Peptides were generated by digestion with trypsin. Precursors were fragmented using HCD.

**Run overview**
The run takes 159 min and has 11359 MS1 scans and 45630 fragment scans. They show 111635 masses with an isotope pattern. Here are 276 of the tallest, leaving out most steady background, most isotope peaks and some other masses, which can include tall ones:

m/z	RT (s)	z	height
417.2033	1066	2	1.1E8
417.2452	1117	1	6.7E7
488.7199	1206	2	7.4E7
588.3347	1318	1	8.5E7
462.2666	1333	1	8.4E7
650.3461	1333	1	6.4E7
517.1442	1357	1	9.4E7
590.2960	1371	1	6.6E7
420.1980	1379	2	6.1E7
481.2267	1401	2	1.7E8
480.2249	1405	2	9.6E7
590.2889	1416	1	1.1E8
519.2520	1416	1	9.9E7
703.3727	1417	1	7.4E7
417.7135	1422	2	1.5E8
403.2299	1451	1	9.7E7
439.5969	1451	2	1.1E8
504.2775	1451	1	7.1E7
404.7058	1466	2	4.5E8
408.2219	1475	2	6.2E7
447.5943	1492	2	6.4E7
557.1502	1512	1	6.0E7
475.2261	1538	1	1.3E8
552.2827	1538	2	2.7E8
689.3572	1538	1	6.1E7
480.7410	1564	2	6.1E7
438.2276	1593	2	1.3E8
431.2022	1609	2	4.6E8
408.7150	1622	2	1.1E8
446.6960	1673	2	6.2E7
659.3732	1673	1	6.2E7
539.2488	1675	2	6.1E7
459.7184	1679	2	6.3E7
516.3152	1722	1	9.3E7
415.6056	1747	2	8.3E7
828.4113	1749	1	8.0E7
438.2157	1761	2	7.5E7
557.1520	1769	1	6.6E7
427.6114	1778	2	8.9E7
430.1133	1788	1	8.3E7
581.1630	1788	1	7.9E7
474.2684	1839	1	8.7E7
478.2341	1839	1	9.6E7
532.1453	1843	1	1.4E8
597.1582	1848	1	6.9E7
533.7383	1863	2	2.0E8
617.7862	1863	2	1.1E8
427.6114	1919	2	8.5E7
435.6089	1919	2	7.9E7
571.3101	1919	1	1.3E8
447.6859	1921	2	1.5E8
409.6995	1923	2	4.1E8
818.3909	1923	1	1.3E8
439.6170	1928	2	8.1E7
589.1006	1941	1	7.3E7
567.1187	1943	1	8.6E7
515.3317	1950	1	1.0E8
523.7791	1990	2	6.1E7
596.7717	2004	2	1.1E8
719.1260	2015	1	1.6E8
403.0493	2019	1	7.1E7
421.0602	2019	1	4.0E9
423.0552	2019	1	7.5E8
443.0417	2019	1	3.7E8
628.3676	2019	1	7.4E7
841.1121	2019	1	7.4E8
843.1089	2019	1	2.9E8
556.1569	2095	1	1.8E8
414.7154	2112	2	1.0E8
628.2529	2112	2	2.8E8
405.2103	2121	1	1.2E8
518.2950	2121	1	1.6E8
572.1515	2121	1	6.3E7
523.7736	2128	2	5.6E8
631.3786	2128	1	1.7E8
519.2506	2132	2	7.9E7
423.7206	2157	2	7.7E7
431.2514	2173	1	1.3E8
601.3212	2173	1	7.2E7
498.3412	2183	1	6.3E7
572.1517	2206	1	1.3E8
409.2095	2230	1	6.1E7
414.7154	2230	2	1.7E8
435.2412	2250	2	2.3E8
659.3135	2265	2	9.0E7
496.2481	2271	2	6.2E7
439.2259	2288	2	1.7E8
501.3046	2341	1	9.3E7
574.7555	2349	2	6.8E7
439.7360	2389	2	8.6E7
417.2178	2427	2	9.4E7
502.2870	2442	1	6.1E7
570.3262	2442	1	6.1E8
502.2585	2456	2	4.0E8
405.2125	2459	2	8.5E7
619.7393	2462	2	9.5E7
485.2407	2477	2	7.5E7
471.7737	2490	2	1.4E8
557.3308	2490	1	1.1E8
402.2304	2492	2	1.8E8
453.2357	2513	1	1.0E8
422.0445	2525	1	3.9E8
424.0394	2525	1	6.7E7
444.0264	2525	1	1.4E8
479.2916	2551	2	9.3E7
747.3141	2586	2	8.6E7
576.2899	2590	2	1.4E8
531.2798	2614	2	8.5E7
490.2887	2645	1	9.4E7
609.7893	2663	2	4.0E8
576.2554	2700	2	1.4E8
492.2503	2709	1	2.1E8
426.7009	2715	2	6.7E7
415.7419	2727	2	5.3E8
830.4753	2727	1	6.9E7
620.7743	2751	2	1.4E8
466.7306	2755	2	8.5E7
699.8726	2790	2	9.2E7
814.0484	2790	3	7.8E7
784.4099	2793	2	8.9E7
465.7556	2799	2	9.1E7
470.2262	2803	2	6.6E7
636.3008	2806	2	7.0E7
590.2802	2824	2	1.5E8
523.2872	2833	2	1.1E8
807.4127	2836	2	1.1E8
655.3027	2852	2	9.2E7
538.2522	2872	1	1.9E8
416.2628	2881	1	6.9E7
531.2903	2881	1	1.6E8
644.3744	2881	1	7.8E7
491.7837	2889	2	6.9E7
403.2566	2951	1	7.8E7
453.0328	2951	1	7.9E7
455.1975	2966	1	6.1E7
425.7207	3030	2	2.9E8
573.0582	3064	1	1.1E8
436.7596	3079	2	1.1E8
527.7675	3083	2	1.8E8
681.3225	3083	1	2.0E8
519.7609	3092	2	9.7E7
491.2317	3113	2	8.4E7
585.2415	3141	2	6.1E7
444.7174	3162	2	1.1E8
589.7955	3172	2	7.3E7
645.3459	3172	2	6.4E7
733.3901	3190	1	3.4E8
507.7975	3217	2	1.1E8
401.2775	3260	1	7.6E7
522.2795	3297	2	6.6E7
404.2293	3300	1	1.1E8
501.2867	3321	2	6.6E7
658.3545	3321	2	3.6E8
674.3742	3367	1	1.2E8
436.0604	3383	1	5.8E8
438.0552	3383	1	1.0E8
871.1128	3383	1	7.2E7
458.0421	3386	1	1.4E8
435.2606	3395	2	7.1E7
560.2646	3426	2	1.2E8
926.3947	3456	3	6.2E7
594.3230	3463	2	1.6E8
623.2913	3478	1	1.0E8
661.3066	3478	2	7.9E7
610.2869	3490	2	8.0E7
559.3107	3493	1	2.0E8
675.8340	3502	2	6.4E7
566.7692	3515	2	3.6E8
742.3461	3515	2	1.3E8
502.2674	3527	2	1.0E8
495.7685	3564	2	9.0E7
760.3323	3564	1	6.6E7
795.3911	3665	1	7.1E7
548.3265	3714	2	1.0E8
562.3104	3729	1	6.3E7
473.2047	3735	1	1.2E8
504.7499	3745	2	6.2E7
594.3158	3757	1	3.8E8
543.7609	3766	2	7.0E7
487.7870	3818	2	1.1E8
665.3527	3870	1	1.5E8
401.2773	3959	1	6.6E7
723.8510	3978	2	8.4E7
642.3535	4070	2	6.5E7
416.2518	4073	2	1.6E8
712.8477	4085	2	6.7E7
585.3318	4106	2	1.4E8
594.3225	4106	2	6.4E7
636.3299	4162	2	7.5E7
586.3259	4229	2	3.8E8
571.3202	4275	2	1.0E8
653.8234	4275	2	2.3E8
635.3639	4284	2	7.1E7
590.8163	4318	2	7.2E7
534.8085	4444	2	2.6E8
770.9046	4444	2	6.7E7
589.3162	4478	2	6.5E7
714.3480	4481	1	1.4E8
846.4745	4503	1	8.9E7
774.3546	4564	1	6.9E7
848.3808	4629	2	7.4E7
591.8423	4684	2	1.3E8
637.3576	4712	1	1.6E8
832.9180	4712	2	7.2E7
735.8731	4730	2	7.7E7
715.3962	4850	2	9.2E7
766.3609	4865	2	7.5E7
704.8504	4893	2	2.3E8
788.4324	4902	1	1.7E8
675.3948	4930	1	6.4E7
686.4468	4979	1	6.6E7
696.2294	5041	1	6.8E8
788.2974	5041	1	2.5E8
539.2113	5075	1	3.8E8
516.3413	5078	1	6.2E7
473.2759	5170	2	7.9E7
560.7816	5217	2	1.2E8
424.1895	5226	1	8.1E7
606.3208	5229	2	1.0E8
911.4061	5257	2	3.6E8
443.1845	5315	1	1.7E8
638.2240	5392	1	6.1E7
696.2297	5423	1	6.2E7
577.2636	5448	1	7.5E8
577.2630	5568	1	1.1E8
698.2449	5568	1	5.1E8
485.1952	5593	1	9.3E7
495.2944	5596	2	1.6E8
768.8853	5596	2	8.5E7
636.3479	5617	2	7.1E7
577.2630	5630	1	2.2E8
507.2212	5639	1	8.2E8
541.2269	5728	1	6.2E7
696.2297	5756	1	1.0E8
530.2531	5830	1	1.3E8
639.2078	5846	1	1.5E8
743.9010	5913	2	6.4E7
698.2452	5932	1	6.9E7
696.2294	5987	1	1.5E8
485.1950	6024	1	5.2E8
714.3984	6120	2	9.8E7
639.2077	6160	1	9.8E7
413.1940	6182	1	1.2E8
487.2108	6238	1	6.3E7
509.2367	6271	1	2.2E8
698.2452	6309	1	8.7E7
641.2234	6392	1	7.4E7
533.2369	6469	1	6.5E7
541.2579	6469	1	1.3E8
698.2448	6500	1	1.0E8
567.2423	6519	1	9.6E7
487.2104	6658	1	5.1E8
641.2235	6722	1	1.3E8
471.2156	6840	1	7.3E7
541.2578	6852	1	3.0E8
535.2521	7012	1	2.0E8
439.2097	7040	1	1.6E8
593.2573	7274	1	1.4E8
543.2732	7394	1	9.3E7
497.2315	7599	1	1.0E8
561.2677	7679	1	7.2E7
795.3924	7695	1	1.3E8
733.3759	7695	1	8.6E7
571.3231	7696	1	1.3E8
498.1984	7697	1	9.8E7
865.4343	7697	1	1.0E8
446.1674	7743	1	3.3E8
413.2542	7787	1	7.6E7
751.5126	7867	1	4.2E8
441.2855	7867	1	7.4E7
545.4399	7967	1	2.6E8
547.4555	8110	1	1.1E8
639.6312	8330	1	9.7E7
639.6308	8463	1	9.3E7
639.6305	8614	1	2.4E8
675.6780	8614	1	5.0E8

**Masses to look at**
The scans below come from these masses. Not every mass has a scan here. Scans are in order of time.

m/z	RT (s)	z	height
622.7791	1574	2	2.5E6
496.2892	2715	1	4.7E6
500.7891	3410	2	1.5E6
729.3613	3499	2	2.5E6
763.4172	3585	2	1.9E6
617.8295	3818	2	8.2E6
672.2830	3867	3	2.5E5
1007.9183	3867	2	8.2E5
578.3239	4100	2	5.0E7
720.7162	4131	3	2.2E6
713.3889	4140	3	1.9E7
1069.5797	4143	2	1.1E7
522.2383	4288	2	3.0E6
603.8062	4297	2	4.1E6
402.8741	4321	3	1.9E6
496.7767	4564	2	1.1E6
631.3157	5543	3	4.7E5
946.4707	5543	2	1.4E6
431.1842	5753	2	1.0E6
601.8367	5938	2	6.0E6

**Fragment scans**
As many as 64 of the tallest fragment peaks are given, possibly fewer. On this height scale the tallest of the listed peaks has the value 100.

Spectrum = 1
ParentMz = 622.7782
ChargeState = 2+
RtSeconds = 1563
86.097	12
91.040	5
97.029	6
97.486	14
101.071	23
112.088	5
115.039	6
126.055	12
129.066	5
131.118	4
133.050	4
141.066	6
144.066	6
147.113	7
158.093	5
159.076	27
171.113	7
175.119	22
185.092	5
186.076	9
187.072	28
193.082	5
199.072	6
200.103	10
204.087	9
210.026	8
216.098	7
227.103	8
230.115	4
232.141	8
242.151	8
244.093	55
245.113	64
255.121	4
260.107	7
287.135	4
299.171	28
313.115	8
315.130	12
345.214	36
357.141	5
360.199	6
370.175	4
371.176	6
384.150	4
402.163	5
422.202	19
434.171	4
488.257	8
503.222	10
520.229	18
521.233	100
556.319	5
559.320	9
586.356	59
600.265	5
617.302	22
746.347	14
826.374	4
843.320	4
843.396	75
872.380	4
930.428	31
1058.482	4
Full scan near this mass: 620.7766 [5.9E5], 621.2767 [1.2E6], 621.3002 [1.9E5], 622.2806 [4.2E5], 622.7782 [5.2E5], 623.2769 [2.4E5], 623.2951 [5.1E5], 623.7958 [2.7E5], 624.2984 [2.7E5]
Fragment assignments: 101.071 -> immonium Q, 112.088 -> immonium R-NH3, 129.066 -> int(AG), 158.093 -> y1-NH3, 159.076 -> a2, 175.119 -> y1, 185.092 -> int(SP), 187.072 -> b2, 200.103 -> int(AGA), 216.098 -> a3, 227.103 -> int(PE), 232.141 -> y2, 244.093 -> b3, 287.135 -> a4, 315.130 -> b4, 360.199 -> y3, 384.150 -> b5-H2O, 402.163 -> b5, 422.202 -> y7 2+, 488.257 -> y4, 521.233 -> y10-NH3 2+, 617.302 -> y5, 746.347 -> y6, 826.374 -> y7-NH3, 843.396 -> y7, 930.428 -> y8, 1058.482 -> y10
Shortlist: {"DAGASPEEQQGR": "99%"}

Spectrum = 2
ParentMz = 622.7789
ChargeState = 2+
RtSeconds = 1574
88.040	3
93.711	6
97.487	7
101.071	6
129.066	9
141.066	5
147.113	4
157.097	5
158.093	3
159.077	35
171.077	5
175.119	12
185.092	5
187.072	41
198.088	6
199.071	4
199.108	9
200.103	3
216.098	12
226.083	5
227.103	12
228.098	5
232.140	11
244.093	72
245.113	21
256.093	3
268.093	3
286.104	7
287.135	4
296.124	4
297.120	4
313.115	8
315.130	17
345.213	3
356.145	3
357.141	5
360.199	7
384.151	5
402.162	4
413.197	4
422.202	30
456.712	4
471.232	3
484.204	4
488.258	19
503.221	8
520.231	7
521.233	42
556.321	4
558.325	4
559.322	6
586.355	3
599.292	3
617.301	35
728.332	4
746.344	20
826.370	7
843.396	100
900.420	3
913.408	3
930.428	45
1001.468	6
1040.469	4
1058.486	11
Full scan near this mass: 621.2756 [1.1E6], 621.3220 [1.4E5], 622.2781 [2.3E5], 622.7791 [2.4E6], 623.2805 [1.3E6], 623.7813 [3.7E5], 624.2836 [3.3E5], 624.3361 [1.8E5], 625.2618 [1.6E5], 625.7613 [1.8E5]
The same precursor as scan 1 and at about the same time. The peaks in common include that scan's y3, y4, y5, y6, y7, y7 2+, y8 and y10.
Fragment assignments: 88.040 -> a1, 101.071 -> immonium Q, 129.066 -> int(AG), 157.097 -> int(SP-CO), 158.093 -> y1-NH3, 159.077 -> a2, 175.119 -> y1, 185.092 -> int(SP), 187.072 -> b2, 199.108 -> int(PE-CO), 200.103 -> int(AGA), 216.098 -> a3, 226.083 -> b3-H2O, 227.103 -> int(PE), 232.140 -> y2, 244.093 -> b3, 287.135 -> a4, 297.120 -> b4-H2O, 315.130 -> b4, 356.145 -> int(PEE), 360.199 -> y3, 384.151 -> b5-H2O, 402.162 -> b5, 413.197 -> y7-H2O 2+, 422.202 -> y7 2+, 456.712 -> y8-H2O 2+, 471.232 -> y4-NH3, 484.204 -> int(PEEQ), 488.258 -> y4, 521.233 -> y10-NH3 2+, 599.292 -> y5-H2O, 617.301 -> y5, 728.332 -> y6-H2O, 746.344 -> y6, 826.370 -> y7-NH3, 843.396 -> y7, 913.408 -> y8-NH3, 930.428 -> y8, 1001.468 -> y9, 1040.469 -> y10-H2O, 1058.486 -> y10
Shortlist: {"DAGASPEEQQGR": "99%"}

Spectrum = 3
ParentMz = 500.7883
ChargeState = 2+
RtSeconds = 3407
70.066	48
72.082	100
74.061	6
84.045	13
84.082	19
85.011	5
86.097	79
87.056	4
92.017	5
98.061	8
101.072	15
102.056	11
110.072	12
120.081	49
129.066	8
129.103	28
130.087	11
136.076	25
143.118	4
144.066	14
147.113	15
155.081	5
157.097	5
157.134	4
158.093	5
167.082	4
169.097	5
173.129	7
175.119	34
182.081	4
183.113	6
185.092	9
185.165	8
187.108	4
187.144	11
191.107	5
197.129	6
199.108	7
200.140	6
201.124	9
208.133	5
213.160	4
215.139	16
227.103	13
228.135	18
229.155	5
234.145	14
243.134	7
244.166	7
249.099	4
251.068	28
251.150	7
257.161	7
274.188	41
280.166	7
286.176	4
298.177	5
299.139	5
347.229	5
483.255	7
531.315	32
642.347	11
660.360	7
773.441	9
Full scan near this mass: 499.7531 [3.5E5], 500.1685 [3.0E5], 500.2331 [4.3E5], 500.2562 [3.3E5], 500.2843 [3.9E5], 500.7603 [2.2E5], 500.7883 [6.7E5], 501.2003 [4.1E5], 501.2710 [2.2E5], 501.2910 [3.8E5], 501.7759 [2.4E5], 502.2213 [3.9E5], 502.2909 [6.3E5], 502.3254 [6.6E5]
Fragment assignments: 70.066 -> immonium P, 72.082 -> immonium V, 84.045 -> immonium E-H2O, 84.082 -> immonium K-NH3, 86.097 -> immonium L/I, 101.072 -> a2, 102.056 -> immonium E, 129.066 -> b2, 129.103 -> y1-H2O, 130.087 -> y1-NH3, 147.113 -> y1, 157.097 -> int(GV), 167.082 -> int(PS-H2O), 173.129 -> int(SI-CO), 183.113 -> int(SI-H2O), 185.092 -> int(PS), 185.165 -> int(VL-CO), 199.108 -> int(EP-CO), 200.140 -> a3, 201.124 -> int(SI), 213.160 -> int(VL), 215.139 -> int(LE-CO), 227.103 -> int(EP), 228.135 -> b3, 234.145 -> y2, 243.134 -> int(LE), 280.166 -> int(PSI-H2O), 298.177 -> int(PSI), 347.229 -> y3, 531.315 -> y5, 642.347 -> y6-H2O, 660.360 -> y6, 773.441 -> y7
Shortlist: {"AGVLEPSISK": "99%"}

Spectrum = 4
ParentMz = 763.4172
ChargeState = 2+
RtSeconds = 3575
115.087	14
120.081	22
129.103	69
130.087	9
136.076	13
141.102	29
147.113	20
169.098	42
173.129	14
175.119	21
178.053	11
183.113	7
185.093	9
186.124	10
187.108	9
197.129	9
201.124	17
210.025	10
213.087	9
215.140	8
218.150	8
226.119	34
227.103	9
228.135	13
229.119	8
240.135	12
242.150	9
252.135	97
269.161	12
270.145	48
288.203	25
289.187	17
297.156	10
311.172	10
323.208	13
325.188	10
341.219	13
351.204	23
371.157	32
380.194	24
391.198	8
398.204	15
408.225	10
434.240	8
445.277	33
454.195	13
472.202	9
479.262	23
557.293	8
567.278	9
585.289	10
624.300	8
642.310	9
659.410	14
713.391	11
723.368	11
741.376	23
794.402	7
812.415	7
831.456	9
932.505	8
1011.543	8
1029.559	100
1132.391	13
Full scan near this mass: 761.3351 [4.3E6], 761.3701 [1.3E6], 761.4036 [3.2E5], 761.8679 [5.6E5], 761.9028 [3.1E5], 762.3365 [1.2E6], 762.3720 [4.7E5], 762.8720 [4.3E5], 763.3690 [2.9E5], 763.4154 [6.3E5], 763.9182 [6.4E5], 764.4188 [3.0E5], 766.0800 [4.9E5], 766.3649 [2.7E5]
Fragment assignments: 129.103 -> y1-H2O, 130.087 -> y1-NH3, 147.113 -> y1, 201.124 -> y2-NH3, 218.150 -> y2, 226.119 -> b3, 228.135 -> int(GVA), 240.135 -> int(APA), 242.150 -> int(VAA), 252.135 -> int(PAT-H2O), 269.161 -> a4, 270.145 -> int(PAT), 289.187 -> y3, 297.156 -> b4, 341.219 -> int(IGVA), 371.157 -> int(PTGD), 380.194 -> b5-H2O, 398.204 -> b5, 445.277 -> y5, 472.202 -> int(PTGDT), 479.262 -> b6-H2O, 585.289 -> int(PTGDTI), 659.410 -> y7, 831.456 -> y9, 932.505 -> y10, 1011.543 -> y11-H2O, 1029.559 -> y11
Shortlist: {"GAPATVPTGDTIGVAAK": "99%"}

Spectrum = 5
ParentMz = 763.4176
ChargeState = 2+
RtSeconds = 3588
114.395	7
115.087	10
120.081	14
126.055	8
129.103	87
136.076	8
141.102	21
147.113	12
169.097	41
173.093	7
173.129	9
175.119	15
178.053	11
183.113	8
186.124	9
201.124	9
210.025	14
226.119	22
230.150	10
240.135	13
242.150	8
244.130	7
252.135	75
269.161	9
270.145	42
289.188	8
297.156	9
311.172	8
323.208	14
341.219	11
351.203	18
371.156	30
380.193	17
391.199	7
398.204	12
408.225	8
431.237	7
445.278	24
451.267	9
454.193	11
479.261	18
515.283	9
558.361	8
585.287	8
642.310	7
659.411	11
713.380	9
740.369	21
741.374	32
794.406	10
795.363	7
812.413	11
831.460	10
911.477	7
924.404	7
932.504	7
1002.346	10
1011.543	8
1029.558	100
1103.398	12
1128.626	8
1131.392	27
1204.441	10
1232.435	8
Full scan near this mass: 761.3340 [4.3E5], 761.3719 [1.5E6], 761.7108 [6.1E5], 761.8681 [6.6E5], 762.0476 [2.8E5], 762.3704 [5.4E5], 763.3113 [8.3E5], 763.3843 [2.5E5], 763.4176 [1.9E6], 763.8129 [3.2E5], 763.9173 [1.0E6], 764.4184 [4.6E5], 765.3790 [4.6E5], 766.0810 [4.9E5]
The same precursor as scan 4 and at about the same time. Shared peaks include scan 4's b5, y1, y3, y5, y7, y9, y10 and y11.
Fragment assignments: 129.103 -> y1-H2O, 147.113 -> y1, 201.124 -> y2-NH3, 226.119 -> b3, 240.135 -> int(APA), 242.150 -> int(VAA), 252.135 -> int(PAT-H2O), 269.161 -> a4, 270.145 -> int(PAT), 289.188 -> y3, 297.156 -> b4, 341.219 -> int(IGVA), 371.156 -> int(PTGD), 380.193 -> b5-H2O, 398.204 -> b5, 445.278 -> y5, 479.261 -> b6-H2O, 515.283 -> y11 2+, 558.361 -> y6, 585.287 -> int(PTGDTI), 659.411 -> y7, 831.460 -> y9, 932.504 -> y10, 1011.543 -> y11-H2O, 1029.558 -> y11, 1128.626 -> y12
Shortlist: {"GAPATVPTGDTIGVAAK": "99%"}

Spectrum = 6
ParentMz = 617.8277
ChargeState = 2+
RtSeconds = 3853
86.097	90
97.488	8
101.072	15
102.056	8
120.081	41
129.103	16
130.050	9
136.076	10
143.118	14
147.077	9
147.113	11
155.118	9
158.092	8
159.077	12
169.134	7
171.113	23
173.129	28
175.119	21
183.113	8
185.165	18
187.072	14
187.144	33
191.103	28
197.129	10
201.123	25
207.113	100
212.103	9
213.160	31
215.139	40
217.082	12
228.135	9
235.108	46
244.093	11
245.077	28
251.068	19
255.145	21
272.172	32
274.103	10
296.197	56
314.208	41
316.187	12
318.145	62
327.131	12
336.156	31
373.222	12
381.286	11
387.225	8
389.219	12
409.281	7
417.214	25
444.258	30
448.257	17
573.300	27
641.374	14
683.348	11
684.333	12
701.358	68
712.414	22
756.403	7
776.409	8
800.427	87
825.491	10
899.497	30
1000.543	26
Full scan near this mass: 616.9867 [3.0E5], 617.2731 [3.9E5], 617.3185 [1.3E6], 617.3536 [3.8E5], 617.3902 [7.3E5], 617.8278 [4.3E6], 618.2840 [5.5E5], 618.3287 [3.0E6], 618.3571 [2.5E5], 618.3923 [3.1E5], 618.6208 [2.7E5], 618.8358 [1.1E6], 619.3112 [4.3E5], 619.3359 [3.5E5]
Fragment assignments: 101.072 -> immonium Q, 102.056 -> immonium E, 120.081 -> immonium F, 158.092 -> y1-NH3, 173.129 -> int(TV-CO), 175.119 -> y1, 183.113 -> int(TV-H2O), 201.123 -> int(TV), 207.113 -> a2, 228.135 -> int(VQ), 235.108 -> b2, 255.145 -> y2-NH3, 272.172 -> y2, 318.145 -> b3-H2O, 336.156 -> b3, 373.222 -> y3, 417.214 -> b4-H2O, 444.258 -> y4, 573.300 -> y5, 683.348 -> y6-H2O, 684.333 -> y6-NH3, 701.358 -> y6, 800.427 -> y7, 899.497 -> y8, 1000.543 -> y9
Shortlist: {"SFTVVQEATPR": "99%"}

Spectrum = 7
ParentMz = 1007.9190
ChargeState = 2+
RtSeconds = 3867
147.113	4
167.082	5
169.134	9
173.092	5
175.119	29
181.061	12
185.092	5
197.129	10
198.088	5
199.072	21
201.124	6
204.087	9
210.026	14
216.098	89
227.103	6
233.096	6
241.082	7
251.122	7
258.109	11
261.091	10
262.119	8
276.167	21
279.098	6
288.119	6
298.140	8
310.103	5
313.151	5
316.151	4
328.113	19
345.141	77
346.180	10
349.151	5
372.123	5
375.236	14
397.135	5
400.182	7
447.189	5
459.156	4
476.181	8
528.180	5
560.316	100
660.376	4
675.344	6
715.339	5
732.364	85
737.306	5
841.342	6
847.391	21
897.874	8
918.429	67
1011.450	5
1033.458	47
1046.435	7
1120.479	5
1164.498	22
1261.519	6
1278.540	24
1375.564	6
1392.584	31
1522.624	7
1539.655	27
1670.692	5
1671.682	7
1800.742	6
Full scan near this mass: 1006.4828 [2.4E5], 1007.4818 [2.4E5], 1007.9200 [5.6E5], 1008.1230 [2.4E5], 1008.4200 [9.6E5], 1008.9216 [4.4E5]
Fragment assignments: 175.119 -> y1, 198.088 -> b2-H2O, 199.072 -> b2-NH3, 201.124 -> int(VT), 216.098 -> b2, 233.096 -> int(EM-CO), 258.109 -> int(QE), 261.091 -> int(EM), 262.119 -> int(FN), 276.167 -> y2, 328.113 -> b3-NH3, 345.141 -> b3, 375.236 -> y3, 400.182 -> int(DGQV), 459.156 -> b4-NH3, 476.181 -> b4, 560.316 -> y5, 675.344 -> y6, 715.339 -> y7-NH3, 732.364 -> y7, 847.391 -> y8, 918.429 -> y9, 1033.458 -> y10, 1164.498 -> y11, 1261.519 -> y12-NH3, 1278.540 -> y12, 1375.564 -> y13-NH3, 1392.584 -> y13, 1522.624 -> y14-NH3, 1539.655 -> y14, 1670.692 -> y15, 1671.682 -> y15 iso1
Shortlist: {"SQEMFNNMDADGDGQVTR": "99%"}

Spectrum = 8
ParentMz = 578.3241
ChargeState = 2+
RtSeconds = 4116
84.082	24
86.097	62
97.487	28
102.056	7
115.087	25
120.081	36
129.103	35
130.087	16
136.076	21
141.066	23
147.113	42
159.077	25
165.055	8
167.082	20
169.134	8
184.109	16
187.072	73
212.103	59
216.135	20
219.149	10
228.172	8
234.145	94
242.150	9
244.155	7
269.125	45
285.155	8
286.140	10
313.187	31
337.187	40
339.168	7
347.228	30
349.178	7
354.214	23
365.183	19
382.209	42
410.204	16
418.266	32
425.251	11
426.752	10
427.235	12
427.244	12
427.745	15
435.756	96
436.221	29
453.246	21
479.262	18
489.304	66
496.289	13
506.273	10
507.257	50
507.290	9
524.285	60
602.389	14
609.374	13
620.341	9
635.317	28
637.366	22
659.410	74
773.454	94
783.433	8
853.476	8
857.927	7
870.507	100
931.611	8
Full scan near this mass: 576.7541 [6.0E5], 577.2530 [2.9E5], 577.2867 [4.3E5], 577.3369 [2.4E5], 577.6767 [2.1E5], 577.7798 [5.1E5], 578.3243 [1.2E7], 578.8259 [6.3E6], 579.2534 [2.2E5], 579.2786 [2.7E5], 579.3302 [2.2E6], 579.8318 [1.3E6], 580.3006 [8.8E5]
Fragment assignments: 84.082 -> immonium K-NH3, 86.097 -> immonium L/I, 129.103 -> y1-H2O, 130.087 -> y1-NH3, 147.113 -> y1, 159.077 -> a2, 184.109 -> int(PN-CO), 187.072 -> b2, 212.103 -> int(PN), 216.135 -> y2-H2O, 234.145 -> y2, 242.150 -> int(GLA), 269.125 -> int(PNG), 285.155 -> int(NGL), 286.140 -> b3, 313.187 -> int(GLAA), 347.228 -> y3, 365.183 -> b4-H2O, 382.209 -> int(PNGL), 418.266 -> y4, 426.752 -> y9-H2O 2+, 427.244 -> y9-NH3 2+, 435.756 -> y9 2+, 453.246 -> int(PNGLA), 489.304 -> y5, 524.285 -> int(PNGLAA), 602.389 -> y6, 659.410 -> y7, 773.454 -> y8, 853.476 -> y9-NH3, 870.507 -> y9
Shortlist: {"ADVPNGLAAISK": "50%", "ADVPNGLAALSK": "50%"}

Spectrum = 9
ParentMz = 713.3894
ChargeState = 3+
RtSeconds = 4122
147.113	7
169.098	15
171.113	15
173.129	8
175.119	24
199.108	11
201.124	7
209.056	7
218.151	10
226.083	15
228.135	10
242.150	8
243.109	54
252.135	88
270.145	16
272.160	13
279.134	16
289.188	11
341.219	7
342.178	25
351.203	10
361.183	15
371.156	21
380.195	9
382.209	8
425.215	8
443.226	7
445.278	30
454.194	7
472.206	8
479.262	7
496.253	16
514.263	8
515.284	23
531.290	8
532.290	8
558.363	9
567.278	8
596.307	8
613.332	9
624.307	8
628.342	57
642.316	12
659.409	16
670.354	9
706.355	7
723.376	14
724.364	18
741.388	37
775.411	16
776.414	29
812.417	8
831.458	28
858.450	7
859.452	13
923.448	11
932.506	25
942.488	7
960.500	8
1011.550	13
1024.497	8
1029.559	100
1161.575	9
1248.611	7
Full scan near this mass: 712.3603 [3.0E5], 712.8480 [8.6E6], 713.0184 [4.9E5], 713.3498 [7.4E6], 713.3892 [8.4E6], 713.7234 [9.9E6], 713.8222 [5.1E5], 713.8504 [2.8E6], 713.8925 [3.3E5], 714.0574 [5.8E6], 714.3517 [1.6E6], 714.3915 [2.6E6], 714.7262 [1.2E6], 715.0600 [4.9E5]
Compared with scan 5, the neutral mass is about 612.33 Da heavier. Recurring here: that scan's y3, y5, y6, y7, y9, y10, y11 and y11 2+.
Fragment assignments: 147.113 -> y1, 169.098 -> int(AP), 171.113 -> int(AV), 199.108 -> int(PT), 201.124 -> y2-NH3, 218.151 -> y2, 226.083 -> b2-NH3, 228.135 -> int(QV), 242.150 -> int(VAA), 243.109 -> b2, 252.135 -> int(PAT-H2O), 270.145 -> int(PAT), 272.160 -> y3-NH3, 289.188 -> y3, 341.219 -> int(IGVA), 342.178 -> b3, 371.156 -> int(PTGD), 425.215 -> b4-H2O, 443.226 -> b4, 445.278 -> y5, 472.206 -> int(PTGDT), 496.253 -> b5-H2O, 514.263 -> b5, 515.284 -> y11 2+, 558.363 -> y6, 596.307 -> b6-NH3, 613.332 -> b6, 659.409 -> y7, 670.354 -> b7, 723.376 -> b8-H2O, 724.364 -> b8-NH3, 741.388 -> b8, 831.458 -> y9, 932.506 -> y10, 1011.550 -> y11-H2O, 1029.559 -> y11
Shortlist: {"NQVTAVGAPATVPTGDTIGVAAK": "99%"}

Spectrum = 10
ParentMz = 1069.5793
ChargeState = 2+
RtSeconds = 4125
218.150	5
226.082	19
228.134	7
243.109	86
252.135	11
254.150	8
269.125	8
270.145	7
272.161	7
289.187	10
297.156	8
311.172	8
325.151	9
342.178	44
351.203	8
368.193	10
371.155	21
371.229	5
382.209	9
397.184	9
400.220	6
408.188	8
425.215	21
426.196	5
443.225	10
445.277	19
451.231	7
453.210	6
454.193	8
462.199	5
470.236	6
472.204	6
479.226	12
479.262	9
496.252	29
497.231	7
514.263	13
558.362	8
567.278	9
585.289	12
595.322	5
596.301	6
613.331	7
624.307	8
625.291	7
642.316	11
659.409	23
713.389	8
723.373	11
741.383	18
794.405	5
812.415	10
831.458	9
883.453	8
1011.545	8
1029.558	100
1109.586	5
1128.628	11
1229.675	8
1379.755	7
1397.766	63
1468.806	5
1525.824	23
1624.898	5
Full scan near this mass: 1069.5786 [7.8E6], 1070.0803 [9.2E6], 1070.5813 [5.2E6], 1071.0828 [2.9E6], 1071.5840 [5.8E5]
Same neutral mass as scan 9, at another charge and at about the same time. Recurring here: scan 9's b8, y2, y3, y5, y6, y7, y9 and y11.
Fragment assignments: 218.150 -> y2, 226.082 -> b2-NH3, 228.134 -> int(QV), 243.109 -> b2, 252.135 -> int(PAT-H2O), 270.145 -> int(PAT), 272.161 -> y3-NH3, 289.187 -> y3, 297.156 -> int(GAPA), 325.151 -> b3-NH3, 342.178 -> b3, 371.155 -> int(PTGD), 371.229 -> y4-NH3, 400.220 -> int(QVTA), 425.215 -> b4-H2O, 426.196 -> b4-NH3, 443.225 -> b4, 445.277 -> y5, 472.204 -> int(PTGDT), 496.252 -> b5-H2O, 497.231 -> b5-NH3, 514.263 -> b5, 558.362 -> y6, 585.289 -> int(PTGDTI), 595.322 -> b6-H2O, 596.301 -> b6-NH3, 613.331 -> b6, 659.409 -> y7, 723.373 -> b8-H2O, 741.383 -> b8, 831.458 -> y9, 1011.545 -> y11-H2O, 1029.558 -> y11, 1128.628 -> y12, 1229.675 -> y13, 1379.755 -> y15-H2O, 1397.766 -> y15, 1468.806 -> y16, 1525.824 -> y17, 1624.898 -> y18
Shortlist: {"NQVTAVGAPATVPTGDTIGVAAK": "99%"}

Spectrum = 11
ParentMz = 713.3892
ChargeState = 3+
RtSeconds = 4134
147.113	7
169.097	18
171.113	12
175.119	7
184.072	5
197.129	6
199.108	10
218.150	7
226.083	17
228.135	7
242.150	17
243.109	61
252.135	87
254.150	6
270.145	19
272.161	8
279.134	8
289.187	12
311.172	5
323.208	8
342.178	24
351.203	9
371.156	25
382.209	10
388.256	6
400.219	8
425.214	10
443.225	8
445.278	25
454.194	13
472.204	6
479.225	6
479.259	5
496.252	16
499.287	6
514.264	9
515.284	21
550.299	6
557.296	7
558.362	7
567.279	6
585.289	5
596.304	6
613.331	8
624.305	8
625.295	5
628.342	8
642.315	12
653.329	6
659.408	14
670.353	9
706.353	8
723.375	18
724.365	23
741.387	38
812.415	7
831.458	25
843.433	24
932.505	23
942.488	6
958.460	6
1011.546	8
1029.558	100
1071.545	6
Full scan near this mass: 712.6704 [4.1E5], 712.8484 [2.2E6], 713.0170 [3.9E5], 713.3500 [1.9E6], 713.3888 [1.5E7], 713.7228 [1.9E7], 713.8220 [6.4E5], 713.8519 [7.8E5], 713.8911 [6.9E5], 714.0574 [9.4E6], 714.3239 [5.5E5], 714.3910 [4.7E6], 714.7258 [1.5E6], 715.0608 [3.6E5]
The same precursor as scan 9 and at about the same time. Shared peaks include that scan's y3, y5, y6, y7, y9, y10, y11 and y11 2+.
Fragment assignments: 147.113 -> y1, 169.097 -> int(AP), 171.113 -> int(AV), 197.129 -> int(VP), 199.108 -> int(PT), 218.150 -> y2, 226.083 -> b2-NH3, 228.135 -> int(QV), 242.150 -> int(VAA), 243.109 -> b2, 252.135 -> int(PAT-H2O), 270.145 -> int(PAT), 272.161 -> y3-NH3, 289.187 -> y3, 342.178 -> b3, 371.156 -> int(PTGD), 388.256 -> y4, 400.219 -> int(QVTA), 425.214 -> b4-H2O, 443.225 -> b4, 445.278 -> y5, 472.204 -> int(PTGDT), 496.252 -> b5-H2O, 514.264 -> b5, 515.284 -> y11 2+, 558.362 -> y6, 585.289 -> int(PTGDTI), 596.304 -> b6-NH3, 613.331 -> b6, 653.329 -> b7-NH3, 659.408 -> y7, 670.353 -> b7, 723.375 -> b8-H2O, 724.365 -> b8-NH3, 741.387 -> b8, 831.458 -> y9, 932.505 -> y10, 1011.546 -> y11-H2O, 1029.558 -> y11
Shortlist: {"NQVTAVGAPATVPTGDTIGVAAK": "99%"}

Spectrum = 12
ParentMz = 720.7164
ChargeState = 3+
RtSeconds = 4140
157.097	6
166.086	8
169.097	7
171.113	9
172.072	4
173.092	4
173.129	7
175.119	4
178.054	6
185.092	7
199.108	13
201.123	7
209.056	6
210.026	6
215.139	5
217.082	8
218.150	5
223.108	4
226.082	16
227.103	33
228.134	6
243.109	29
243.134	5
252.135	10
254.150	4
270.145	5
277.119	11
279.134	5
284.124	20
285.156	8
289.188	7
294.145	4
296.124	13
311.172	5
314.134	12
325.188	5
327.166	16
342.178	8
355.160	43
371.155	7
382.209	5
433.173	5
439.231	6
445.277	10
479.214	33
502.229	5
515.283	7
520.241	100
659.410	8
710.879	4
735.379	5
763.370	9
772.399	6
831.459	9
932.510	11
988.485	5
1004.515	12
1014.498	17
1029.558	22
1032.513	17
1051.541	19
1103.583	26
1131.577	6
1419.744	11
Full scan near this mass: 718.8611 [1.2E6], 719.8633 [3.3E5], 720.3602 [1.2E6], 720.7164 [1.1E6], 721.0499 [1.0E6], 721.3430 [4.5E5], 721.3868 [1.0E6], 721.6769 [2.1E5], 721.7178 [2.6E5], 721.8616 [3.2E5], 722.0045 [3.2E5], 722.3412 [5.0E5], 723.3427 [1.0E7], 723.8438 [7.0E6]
Fragment assignments: none
Shortlist: unknown

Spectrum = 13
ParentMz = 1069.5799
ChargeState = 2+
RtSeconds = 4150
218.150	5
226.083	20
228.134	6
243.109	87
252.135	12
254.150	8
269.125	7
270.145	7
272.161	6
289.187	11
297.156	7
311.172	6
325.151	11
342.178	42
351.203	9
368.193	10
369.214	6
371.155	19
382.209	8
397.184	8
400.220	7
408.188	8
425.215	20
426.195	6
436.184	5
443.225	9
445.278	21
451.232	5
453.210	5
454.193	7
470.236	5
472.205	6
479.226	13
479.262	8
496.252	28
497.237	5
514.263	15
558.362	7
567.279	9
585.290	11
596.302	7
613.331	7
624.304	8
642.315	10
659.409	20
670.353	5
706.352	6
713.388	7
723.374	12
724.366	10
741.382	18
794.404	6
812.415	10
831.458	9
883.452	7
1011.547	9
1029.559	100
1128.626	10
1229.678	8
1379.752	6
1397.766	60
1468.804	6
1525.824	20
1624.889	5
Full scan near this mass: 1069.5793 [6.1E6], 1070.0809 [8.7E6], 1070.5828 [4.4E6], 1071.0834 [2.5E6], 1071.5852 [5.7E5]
Same neutral mass as scan 11, in a different charge state and at about the same time. The peaks in common include that scan's b7, y2, y3, y5, y6, y7, y9 and y11.
Fragment assignments: 218.150 -> y2, 226.083 -> b2-NH3, 228.134 -> int(QV), 243.109 -> b2, 252.135 -> int(PAT-H2O), 270.145 -> int(PAT), 272.161 -> y3-NH3, 289.187 -> y3, 297.156 -> int(GAPA), 325.151 -> b3-NH3, 342.178 -> b3, 369.214 -> int(PATV), 371.155 -> int(PTGD), 400.220 -> int(QVTA), 425.215 -> b4-H2O, 426.195 -> b4-NH3, 443.225 -> b4, 445.278 -> y5, 472.205 -> int(PTGDT), 496.252 -> b5-H2O, 497.237 -> b5-NH3, 514.263 -> b5, 558.362 -> y6, 585.290 -> int(PTGDTI), 596.302 -> b6-NH3, 613.331 -> b6, 659.409 -> y7, 670.353 -> b7, 723.374 -> b8-H2O, 724.366 -> b8-NH3, 831.458 -> y9, 1011.547 -> y11-H2O, 1029.559 -> y11, 1128.626 -> y12, 1229.678 -> y13, 1379.752 -> y15-H2O, 1397.766 -> y15, 1468.804 -> y16, 1525.824 -> y17, 1624.889 -> y18
Shortlist: {"NQVTAVGAPATVPTGDTIGVAAK": "99%"}

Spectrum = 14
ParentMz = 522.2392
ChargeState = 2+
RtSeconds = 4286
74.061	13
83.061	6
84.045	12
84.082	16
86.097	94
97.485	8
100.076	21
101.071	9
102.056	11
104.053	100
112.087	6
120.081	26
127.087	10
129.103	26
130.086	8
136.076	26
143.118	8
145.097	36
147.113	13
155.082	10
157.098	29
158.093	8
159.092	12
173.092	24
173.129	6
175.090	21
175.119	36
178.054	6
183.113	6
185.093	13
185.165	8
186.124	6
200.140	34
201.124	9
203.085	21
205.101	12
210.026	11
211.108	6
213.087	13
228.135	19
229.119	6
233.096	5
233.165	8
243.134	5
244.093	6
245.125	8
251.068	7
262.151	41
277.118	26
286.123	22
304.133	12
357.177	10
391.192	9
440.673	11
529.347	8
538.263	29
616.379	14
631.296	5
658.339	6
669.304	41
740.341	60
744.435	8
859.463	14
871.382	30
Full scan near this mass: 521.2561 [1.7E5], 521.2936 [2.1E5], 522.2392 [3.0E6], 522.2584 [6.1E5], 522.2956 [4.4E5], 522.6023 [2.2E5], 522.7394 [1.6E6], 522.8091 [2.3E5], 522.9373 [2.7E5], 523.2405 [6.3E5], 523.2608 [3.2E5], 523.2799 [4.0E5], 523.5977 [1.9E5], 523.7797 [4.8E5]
Fragment assignments: 74.061 -> a1, 84.045 -> immonium Q-NH3, 84.082 -> immonium K-NH3, 101.071 -> immonium Q, 104.053 -> immonium M, 120.081 -> immonium F, 129.103 -> y1-H2O, 130.086 -> y1-NH3, 145.097 -> a2, 147.113 -> y1, 155.082 -> b2-H2O, 173.092 -> b2, 286.123 -> b3-H2O, 304.133 -> b3, 669.304 -> y5, 740.341 -> y6, 871.382 -> y7
Shortlist: {"TAMASQFC(cam)K": "98%"}

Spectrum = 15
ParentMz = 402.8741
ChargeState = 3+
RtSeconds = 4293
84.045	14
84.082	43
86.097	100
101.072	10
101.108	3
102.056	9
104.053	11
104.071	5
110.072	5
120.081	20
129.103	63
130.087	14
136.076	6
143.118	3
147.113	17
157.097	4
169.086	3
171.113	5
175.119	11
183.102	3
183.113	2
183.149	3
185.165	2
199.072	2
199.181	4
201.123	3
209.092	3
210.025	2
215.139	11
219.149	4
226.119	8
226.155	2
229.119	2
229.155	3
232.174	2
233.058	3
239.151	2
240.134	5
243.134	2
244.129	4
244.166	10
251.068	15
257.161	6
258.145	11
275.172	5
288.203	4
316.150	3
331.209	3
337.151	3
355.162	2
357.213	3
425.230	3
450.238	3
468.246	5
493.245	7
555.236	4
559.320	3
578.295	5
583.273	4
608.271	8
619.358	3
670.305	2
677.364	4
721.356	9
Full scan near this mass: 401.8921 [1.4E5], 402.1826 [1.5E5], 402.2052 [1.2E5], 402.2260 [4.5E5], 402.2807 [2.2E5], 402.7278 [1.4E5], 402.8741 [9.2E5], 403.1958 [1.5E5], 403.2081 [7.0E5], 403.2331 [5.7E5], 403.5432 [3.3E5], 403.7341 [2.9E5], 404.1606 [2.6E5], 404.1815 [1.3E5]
Fragment assignments: 84.045 -> immonium E-H2O, 84.082 -> immonium K-NH3, 86.097 -> immonium L/I, 101.072 -> immonium Q, 101.108 -> immonium K, 102.056 -> immonium E, 104.053 -> immonium M, 129.103 -> y1-H2O, 130.087 -> y1-NH3, 147.113 -> y1, 215.139 -> a2, 243.134 -> b2, 257.161 -> y2-H2O, 258.145 -> y2-NH3, 275.172 -> y2, 316.150 -> int(LDS), 357.213 -> int(DKL), 425.230 -> y7 2+, 468.246 -> b4-H2O, 493.245 -> y4, 608.271 -> y5, 721.356 -> y6
Shortlist: {"LEDKLDSMQK": "99%"}

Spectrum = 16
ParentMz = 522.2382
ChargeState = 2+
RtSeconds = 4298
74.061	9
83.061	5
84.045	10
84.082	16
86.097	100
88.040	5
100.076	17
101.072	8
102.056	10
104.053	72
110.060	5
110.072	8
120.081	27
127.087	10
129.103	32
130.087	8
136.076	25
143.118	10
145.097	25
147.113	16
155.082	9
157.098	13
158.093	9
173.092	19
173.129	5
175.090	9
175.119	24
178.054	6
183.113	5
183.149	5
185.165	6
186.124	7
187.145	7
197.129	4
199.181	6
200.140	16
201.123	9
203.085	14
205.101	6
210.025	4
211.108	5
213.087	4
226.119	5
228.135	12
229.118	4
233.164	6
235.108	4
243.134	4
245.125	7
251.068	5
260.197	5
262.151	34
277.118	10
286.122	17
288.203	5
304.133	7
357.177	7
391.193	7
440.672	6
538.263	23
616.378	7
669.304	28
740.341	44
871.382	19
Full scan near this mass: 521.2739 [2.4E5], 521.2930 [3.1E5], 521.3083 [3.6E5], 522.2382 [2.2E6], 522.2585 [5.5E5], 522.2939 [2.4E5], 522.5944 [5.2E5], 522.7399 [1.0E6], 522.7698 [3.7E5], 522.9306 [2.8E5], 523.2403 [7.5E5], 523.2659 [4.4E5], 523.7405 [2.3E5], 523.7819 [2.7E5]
The same precursor as scan 14 and at about the same time. The peaks in common include scan 14's b2, b3, y1, y5, y6 and y7.
Fragment assignments: 74.061 -> a1, 84.045 -> immonium Q-NH3, 84.082 -> immonium K-NH3, 101.072 -> immonium Q, 104.053 -> immonium M, 120.081 -> immonium F, 129.103 -> y1-H2O, 130.087 -> y1-NH3, 145.097 -> a2, 147.113 -> y1, 155.082 -> b2-H2O, 173.092 -> b2, 286.122 -> b3-H2O, 304.133 -> b3, 669.304 -> y5, 740.341 -> y6, 871.382 -> y7
Shortlist: {"TAMASQFC(cam)K": "75%"}

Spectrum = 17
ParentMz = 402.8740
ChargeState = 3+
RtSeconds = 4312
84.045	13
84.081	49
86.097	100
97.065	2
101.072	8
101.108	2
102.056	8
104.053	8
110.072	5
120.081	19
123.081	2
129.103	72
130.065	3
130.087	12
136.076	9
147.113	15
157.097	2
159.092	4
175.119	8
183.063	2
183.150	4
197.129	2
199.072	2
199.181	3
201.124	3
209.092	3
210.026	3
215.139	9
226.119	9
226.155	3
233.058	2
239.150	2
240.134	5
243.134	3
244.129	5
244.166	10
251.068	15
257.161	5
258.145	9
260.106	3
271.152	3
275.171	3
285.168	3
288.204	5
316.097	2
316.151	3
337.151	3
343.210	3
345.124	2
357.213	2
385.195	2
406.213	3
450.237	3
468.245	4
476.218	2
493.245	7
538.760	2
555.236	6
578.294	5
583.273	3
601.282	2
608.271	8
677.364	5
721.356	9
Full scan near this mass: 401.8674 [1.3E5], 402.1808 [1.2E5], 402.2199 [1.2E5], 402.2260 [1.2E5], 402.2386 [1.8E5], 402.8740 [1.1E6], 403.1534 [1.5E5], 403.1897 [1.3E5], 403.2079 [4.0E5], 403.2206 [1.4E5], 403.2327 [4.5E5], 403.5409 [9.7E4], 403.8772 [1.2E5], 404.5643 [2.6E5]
Same precursor as scan 15 and at about the same time. The peaks in common include that scan's b2, y1, y2, y4, y5 and y6.
Fragment assignments: 84.045 -> immonium E-H2O, 84.081 -> immonium K-NH3, 86.097 -> immonium L/I, 101.072 -> immonium Q, 101.108 -> immonium K, 102.056 -> immonium E, 104.053 -> immonium M, 129.103 -> y1-H2O, 130.087 -> y1-NH3, 147.113 -> y1, 215.139 -> a2, 243.134 -> b2, 257.161 -> y2-H2O, 258.145 -> y2-NH3, 275.171 -> y2, 316.151 -> int(LDS), 357.213 -> int(DKL), 406.213 -> y3, 468.245 -> b4-H2O, 476.218 -> y4-NH3, 493.245 -> y4, 608.271 -> y5, 721.356 -> y6
Shortlist: {"LEDKLDSMQK": "99%"}

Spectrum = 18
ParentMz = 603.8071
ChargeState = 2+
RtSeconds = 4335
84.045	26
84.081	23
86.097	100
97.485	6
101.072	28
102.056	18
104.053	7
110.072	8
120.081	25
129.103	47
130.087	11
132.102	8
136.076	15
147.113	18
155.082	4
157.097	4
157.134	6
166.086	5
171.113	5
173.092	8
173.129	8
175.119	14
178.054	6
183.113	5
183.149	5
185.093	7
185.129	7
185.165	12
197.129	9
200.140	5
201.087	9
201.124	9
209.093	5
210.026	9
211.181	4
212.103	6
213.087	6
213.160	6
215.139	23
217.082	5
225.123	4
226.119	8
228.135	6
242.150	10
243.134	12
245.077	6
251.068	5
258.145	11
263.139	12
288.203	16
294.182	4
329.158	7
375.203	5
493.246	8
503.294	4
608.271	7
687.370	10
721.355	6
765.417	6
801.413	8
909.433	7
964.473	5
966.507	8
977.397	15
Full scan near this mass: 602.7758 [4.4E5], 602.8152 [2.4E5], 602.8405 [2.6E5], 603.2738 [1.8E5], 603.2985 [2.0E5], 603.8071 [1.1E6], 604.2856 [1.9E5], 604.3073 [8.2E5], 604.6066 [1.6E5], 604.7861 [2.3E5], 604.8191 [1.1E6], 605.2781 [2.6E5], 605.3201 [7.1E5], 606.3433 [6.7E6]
The same neutral mass as scan 17, in a different charge state and at about the same time. Shared peaks include scan 17's b2, y1, y4, y5 and y6.
Fragment assignments: 84.045 -> immonium E-H2O, 84.081 -> immonium K-NH3, 86.097 -> immonium L/I, 101.072 -> immonium Q, 102.056 -> immonium E, 104.053 -> immonium M, 129.103 -> y1-H2O, 130.087 -> y1-NH3, 147.113 -> y1, 215.139 -> a2, 225.123 -> b2-H2O, 243.134 -> b2, 258.145 -> y2-NH3, 493.246 -> y4, 608.271 -> y5, 721.355 -> y6, 964.473 -> y8
Shortlist: {"LEDKLDSMQK": "99%"}

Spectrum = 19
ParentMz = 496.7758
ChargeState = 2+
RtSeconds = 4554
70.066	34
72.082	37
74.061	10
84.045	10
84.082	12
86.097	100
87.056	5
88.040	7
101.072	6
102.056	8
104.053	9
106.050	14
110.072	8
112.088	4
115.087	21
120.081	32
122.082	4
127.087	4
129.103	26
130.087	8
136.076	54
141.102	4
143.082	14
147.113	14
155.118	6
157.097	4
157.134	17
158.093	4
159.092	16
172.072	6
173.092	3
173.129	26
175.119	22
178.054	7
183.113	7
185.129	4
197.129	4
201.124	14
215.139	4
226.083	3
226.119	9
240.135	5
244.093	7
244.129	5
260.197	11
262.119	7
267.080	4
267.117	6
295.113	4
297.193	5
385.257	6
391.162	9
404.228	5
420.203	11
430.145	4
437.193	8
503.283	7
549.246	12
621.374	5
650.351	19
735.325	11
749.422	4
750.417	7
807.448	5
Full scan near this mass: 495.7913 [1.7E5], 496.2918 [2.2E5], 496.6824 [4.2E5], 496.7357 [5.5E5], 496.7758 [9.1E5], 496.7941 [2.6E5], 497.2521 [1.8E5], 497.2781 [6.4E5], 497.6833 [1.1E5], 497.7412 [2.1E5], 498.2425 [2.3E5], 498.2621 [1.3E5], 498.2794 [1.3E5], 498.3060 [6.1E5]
Fragment assignments: 72.082 -> immonium V, 74.061 -> immonium T, 84.045 -> immonium E-H2O, 84.082 -> immonium K-NH3, 86.097 -> immonium L/I, 87.056 -> immonium N, 102.056 -> immonium E, 115.087 -> a2, 120.081 -> immonium F, 129.103 -> y1-H2O, 130.087 -> y1-NH3, 143.082 -> b2, 147.113 -> y1, 226.119 -> b3-H2O, 244.129 -> b3, 260.197 -> y2, 391.162 -> int(FNE), 503.283 -> y4, 650.351 -> y5, 749.422 -> y6
Shortlist: {"AATVFNELK": "99%"}

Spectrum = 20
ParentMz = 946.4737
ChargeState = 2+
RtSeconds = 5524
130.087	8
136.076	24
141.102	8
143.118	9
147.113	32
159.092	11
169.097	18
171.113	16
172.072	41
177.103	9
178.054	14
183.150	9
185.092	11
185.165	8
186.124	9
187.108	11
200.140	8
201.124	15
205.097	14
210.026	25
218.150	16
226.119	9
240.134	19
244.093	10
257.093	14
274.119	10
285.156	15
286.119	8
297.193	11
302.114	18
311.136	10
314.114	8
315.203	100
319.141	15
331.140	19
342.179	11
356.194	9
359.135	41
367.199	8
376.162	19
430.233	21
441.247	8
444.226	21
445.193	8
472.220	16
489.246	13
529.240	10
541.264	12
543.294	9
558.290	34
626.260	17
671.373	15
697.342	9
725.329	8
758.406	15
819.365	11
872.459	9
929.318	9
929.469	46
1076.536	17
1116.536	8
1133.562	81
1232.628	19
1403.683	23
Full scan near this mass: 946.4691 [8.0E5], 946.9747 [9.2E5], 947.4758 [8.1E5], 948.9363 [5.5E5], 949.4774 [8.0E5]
Fragment assignments: 130.087 -> y1-NH3, 141.102 -> int(PA-CO), 143.118 -> int(GL-CO), 147.113 -> y1, 169.097 -> int(PA), 171.113 -> int(GL), 172.072 -> b2, 177.103 -> int(FG-CO), 200.140 -> y2-H2O, 201.124 -> y2-NH3, 205.097 -> int(FG), 218.150 -> y2, 244.093 -> int(QD), 285.156 -> int(LGN), 297.193 -> y3-H2O, 302.114 -> b3-NH3, 315.203 -> y3, 319.141 -> b3, 342.179 -> int(GLGN), 359.135 -> b4-NH3, 376.162 -> b4, 430.233 -> y4, 472.220 -> b5-NH3, 489.246 -> b5, 529.240 -> b6-NH3, 541.264 -> y5-NH3, 558.290 -> y5, 671.373 -> y6, 758.406 -> y7, 929.469 -> y9, 1076.536 -> y10, 1133.562 -> y11, 1232.628 -> y12, 1403.683 -> y14
Shortlist: {"GNFGLGNVGFGNSIQDPAK": "99%"}

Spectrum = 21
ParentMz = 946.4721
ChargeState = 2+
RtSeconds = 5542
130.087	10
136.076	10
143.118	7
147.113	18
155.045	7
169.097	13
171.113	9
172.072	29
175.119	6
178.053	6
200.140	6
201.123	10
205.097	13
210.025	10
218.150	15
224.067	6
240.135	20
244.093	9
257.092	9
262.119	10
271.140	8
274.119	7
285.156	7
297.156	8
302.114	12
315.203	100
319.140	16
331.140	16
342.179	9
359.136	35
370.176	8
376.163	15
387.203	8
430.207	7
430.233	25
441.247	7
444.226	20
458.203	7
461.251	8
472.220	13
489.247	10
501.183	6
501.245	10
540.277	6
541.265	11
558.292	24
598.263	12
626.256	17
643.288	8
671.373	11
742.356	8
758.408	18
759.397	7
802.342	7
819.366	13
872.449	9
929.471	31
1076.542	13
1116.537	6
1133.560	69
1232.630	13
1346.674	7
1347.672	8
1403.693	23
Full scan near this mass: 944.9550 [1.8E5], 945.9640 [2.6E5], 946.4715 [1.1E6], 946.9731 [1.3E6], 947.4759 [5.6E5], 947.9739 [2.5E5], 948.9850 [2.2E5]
Same precursor as scan 20 and at about the same time. The peaks in common include that scan's y5, y6, y7, y9, y10, y11, y12 and y14.
Fragment assignments: 130.087 -> y1-NH3, 143.118 -> int(GL-CO), 147.113 -> y1, 155.045 -> b2-NH3, 169.097 -> int(PA), 171.113 -> int(GL), 172.072 -> b2, 200.140 -> y2-H2O, 201.123 -> y2-NH3, 205.097 -> int(FG), 218.150 -> y2, 244.093 -> int(QD), 262.119 -> int(NF), 271.140 -> int(GNV), 285.156 -> int(LGN), 302.114 -> b3-NH3, 315.203 -> y3, 319.140 -> b3, 342.179 -> int(GLGN), 359.136 -> b4-NH3, 376.163 -> b4, 430.233 -> y4, 461.251 -> a5, 472.220 -> b5-NH3, 489.247 -> b5, 540.277 -> y5-H2O, 541.265 -> y5-NH3, 558.292 -> y5, 643.288 -> b7-NH3, 671.373 -> y6, 742.356 -> b8-NH3, 758.408 -> y7, 872.449 -> y8, 929.471 -> y9, 1076.542 -> y10, 1133.560 -> y11, 1232.630 -> y12, 1346.674 -> y13, 1347.672 -> y13 iso1, 1403.693 -> y14
Shortlist: {"GNFGLGNVGFGNSIQDPAK": "99%"}

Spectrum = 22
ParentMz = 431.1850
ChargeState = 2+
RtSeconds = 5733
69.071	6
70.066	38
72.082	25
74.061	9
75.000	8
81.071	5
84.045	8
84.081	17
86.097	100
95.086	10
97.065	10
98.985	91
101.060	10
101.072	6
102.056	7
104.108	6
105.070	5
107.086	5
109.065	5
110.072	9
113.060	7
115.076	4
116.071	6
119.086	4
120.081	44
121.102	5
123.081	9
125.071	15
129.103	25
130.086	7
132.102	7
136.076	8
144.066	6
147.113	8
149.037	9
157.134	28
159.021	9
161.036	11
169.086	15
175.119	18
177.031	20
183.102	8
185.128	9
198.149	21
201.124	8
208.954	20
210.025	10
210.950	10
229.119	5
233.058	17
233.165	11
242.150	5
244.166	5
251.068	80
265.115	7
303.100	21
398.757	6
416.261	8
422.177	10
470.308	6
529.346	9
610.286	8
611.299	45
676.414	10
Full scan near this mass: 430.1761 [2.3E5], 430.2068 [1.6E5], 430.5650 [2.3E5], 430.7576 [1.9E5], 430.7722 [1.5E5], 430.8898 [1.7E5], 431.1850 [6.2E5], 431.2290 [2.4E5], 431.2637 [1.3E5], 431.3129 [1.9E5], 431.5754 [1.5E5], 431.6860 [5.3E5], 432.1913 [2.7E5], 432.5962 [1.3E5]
Fragment assignments: none
Shortlist: unassigned

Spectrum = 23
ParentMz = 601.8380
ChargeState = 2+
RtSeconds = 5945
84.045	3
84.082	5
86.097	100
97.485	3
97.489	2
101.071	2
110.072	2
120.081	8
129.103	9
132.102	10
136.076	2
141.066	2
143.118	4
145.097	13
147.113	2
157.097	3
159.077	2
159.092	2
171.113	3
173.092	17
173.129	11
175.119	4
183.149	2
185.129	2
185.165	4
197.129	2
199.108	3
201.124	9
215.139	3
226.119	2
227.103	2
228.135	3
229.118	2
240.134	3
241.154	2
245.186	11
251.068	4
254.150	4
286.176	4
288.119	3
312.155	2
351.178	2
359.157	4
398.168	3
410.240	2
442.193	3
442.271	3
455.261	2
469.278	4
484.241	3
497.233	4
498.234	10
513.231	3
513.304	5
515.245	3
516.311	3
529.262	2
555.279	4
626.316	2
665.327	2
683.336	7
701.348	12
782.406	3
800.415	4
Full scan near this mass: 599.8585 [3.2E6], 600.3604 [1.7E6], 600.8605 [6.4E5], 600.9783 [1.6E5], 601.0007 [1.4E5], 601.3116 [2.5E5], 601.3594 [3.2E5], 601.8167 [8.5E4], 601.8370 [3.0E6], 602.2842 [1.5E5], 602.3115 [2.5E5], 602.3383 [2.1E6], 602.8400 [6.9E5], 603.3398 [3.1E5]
Fragment assignments: 86.097 -> immonium L/I, 129.103 -> int(GV-CO), 132.102 -> y1, 141.066 -> int(AS-H2O), 143.118 -> int(VA-CO), 145.097 -> a2, 157.097 -> int(GV), 159.077 -> int(AS), 171.113 -> int(VA), 173.092 -> b2, 173.129 -> int(SL-CO), 185.129 -> int(AI), 197.129 -> int(IT-H2O), 201.124 -> int(SL), 215.139 -> int(IT), 228.135 -> int(AGV), 245.186 -> y2, 286.176 -> b3, 288.119 -> int(TDA), 359.157 -> int(TDAA), 484.241 -> b5-H2O, 555.279 -> b6-H2O, 626.316 -> b7-H2O, 683.336 -> b8-H2O, 701.348 -> b8, 782.406 -> b9-H2O, 800.415 -> b9
Shortlist: {"TAITDAAGVASLL": "99%"}

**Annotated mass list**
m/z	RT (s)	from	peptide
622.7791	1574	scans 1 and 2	DAGASPEEQQGR
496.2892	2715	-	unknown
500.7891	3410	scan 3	AGVLEPSISK
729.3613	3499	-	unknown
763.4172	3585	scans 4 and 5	GAPATVPTGDTIGVAAK
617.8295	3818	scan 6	SFTVVQEATPR
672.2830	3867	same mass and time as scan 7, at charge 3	SQEMFNNMDADGDGQVTR
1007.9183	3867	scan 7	SQEMFNNMDADGDGQVTR
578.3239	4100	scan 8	ADVPNGLAAISK (I or L uncertain)
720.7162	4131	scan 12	unknown
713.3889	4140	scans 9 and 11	NQVTAVGAPATVPTGDTIGVAAK
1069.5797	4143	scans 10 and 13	NQVTAVGAPATVPTGDTIGVAAK
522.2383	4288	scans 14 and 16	TAMASQFC(cam)K
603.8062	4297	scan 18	LEDKLDSMQK
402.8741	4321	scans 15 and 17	LEDKLDSMQK
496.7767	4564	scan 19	AATVFNELK
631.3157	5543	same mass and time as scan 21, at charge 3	GNFGLGNVGFGNSIQDPAK
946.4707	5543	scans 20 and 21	GNFGLGNVGFGNSIQDPAK
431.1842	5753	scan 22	unknown
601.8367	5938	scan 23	TAITDAAGVASLL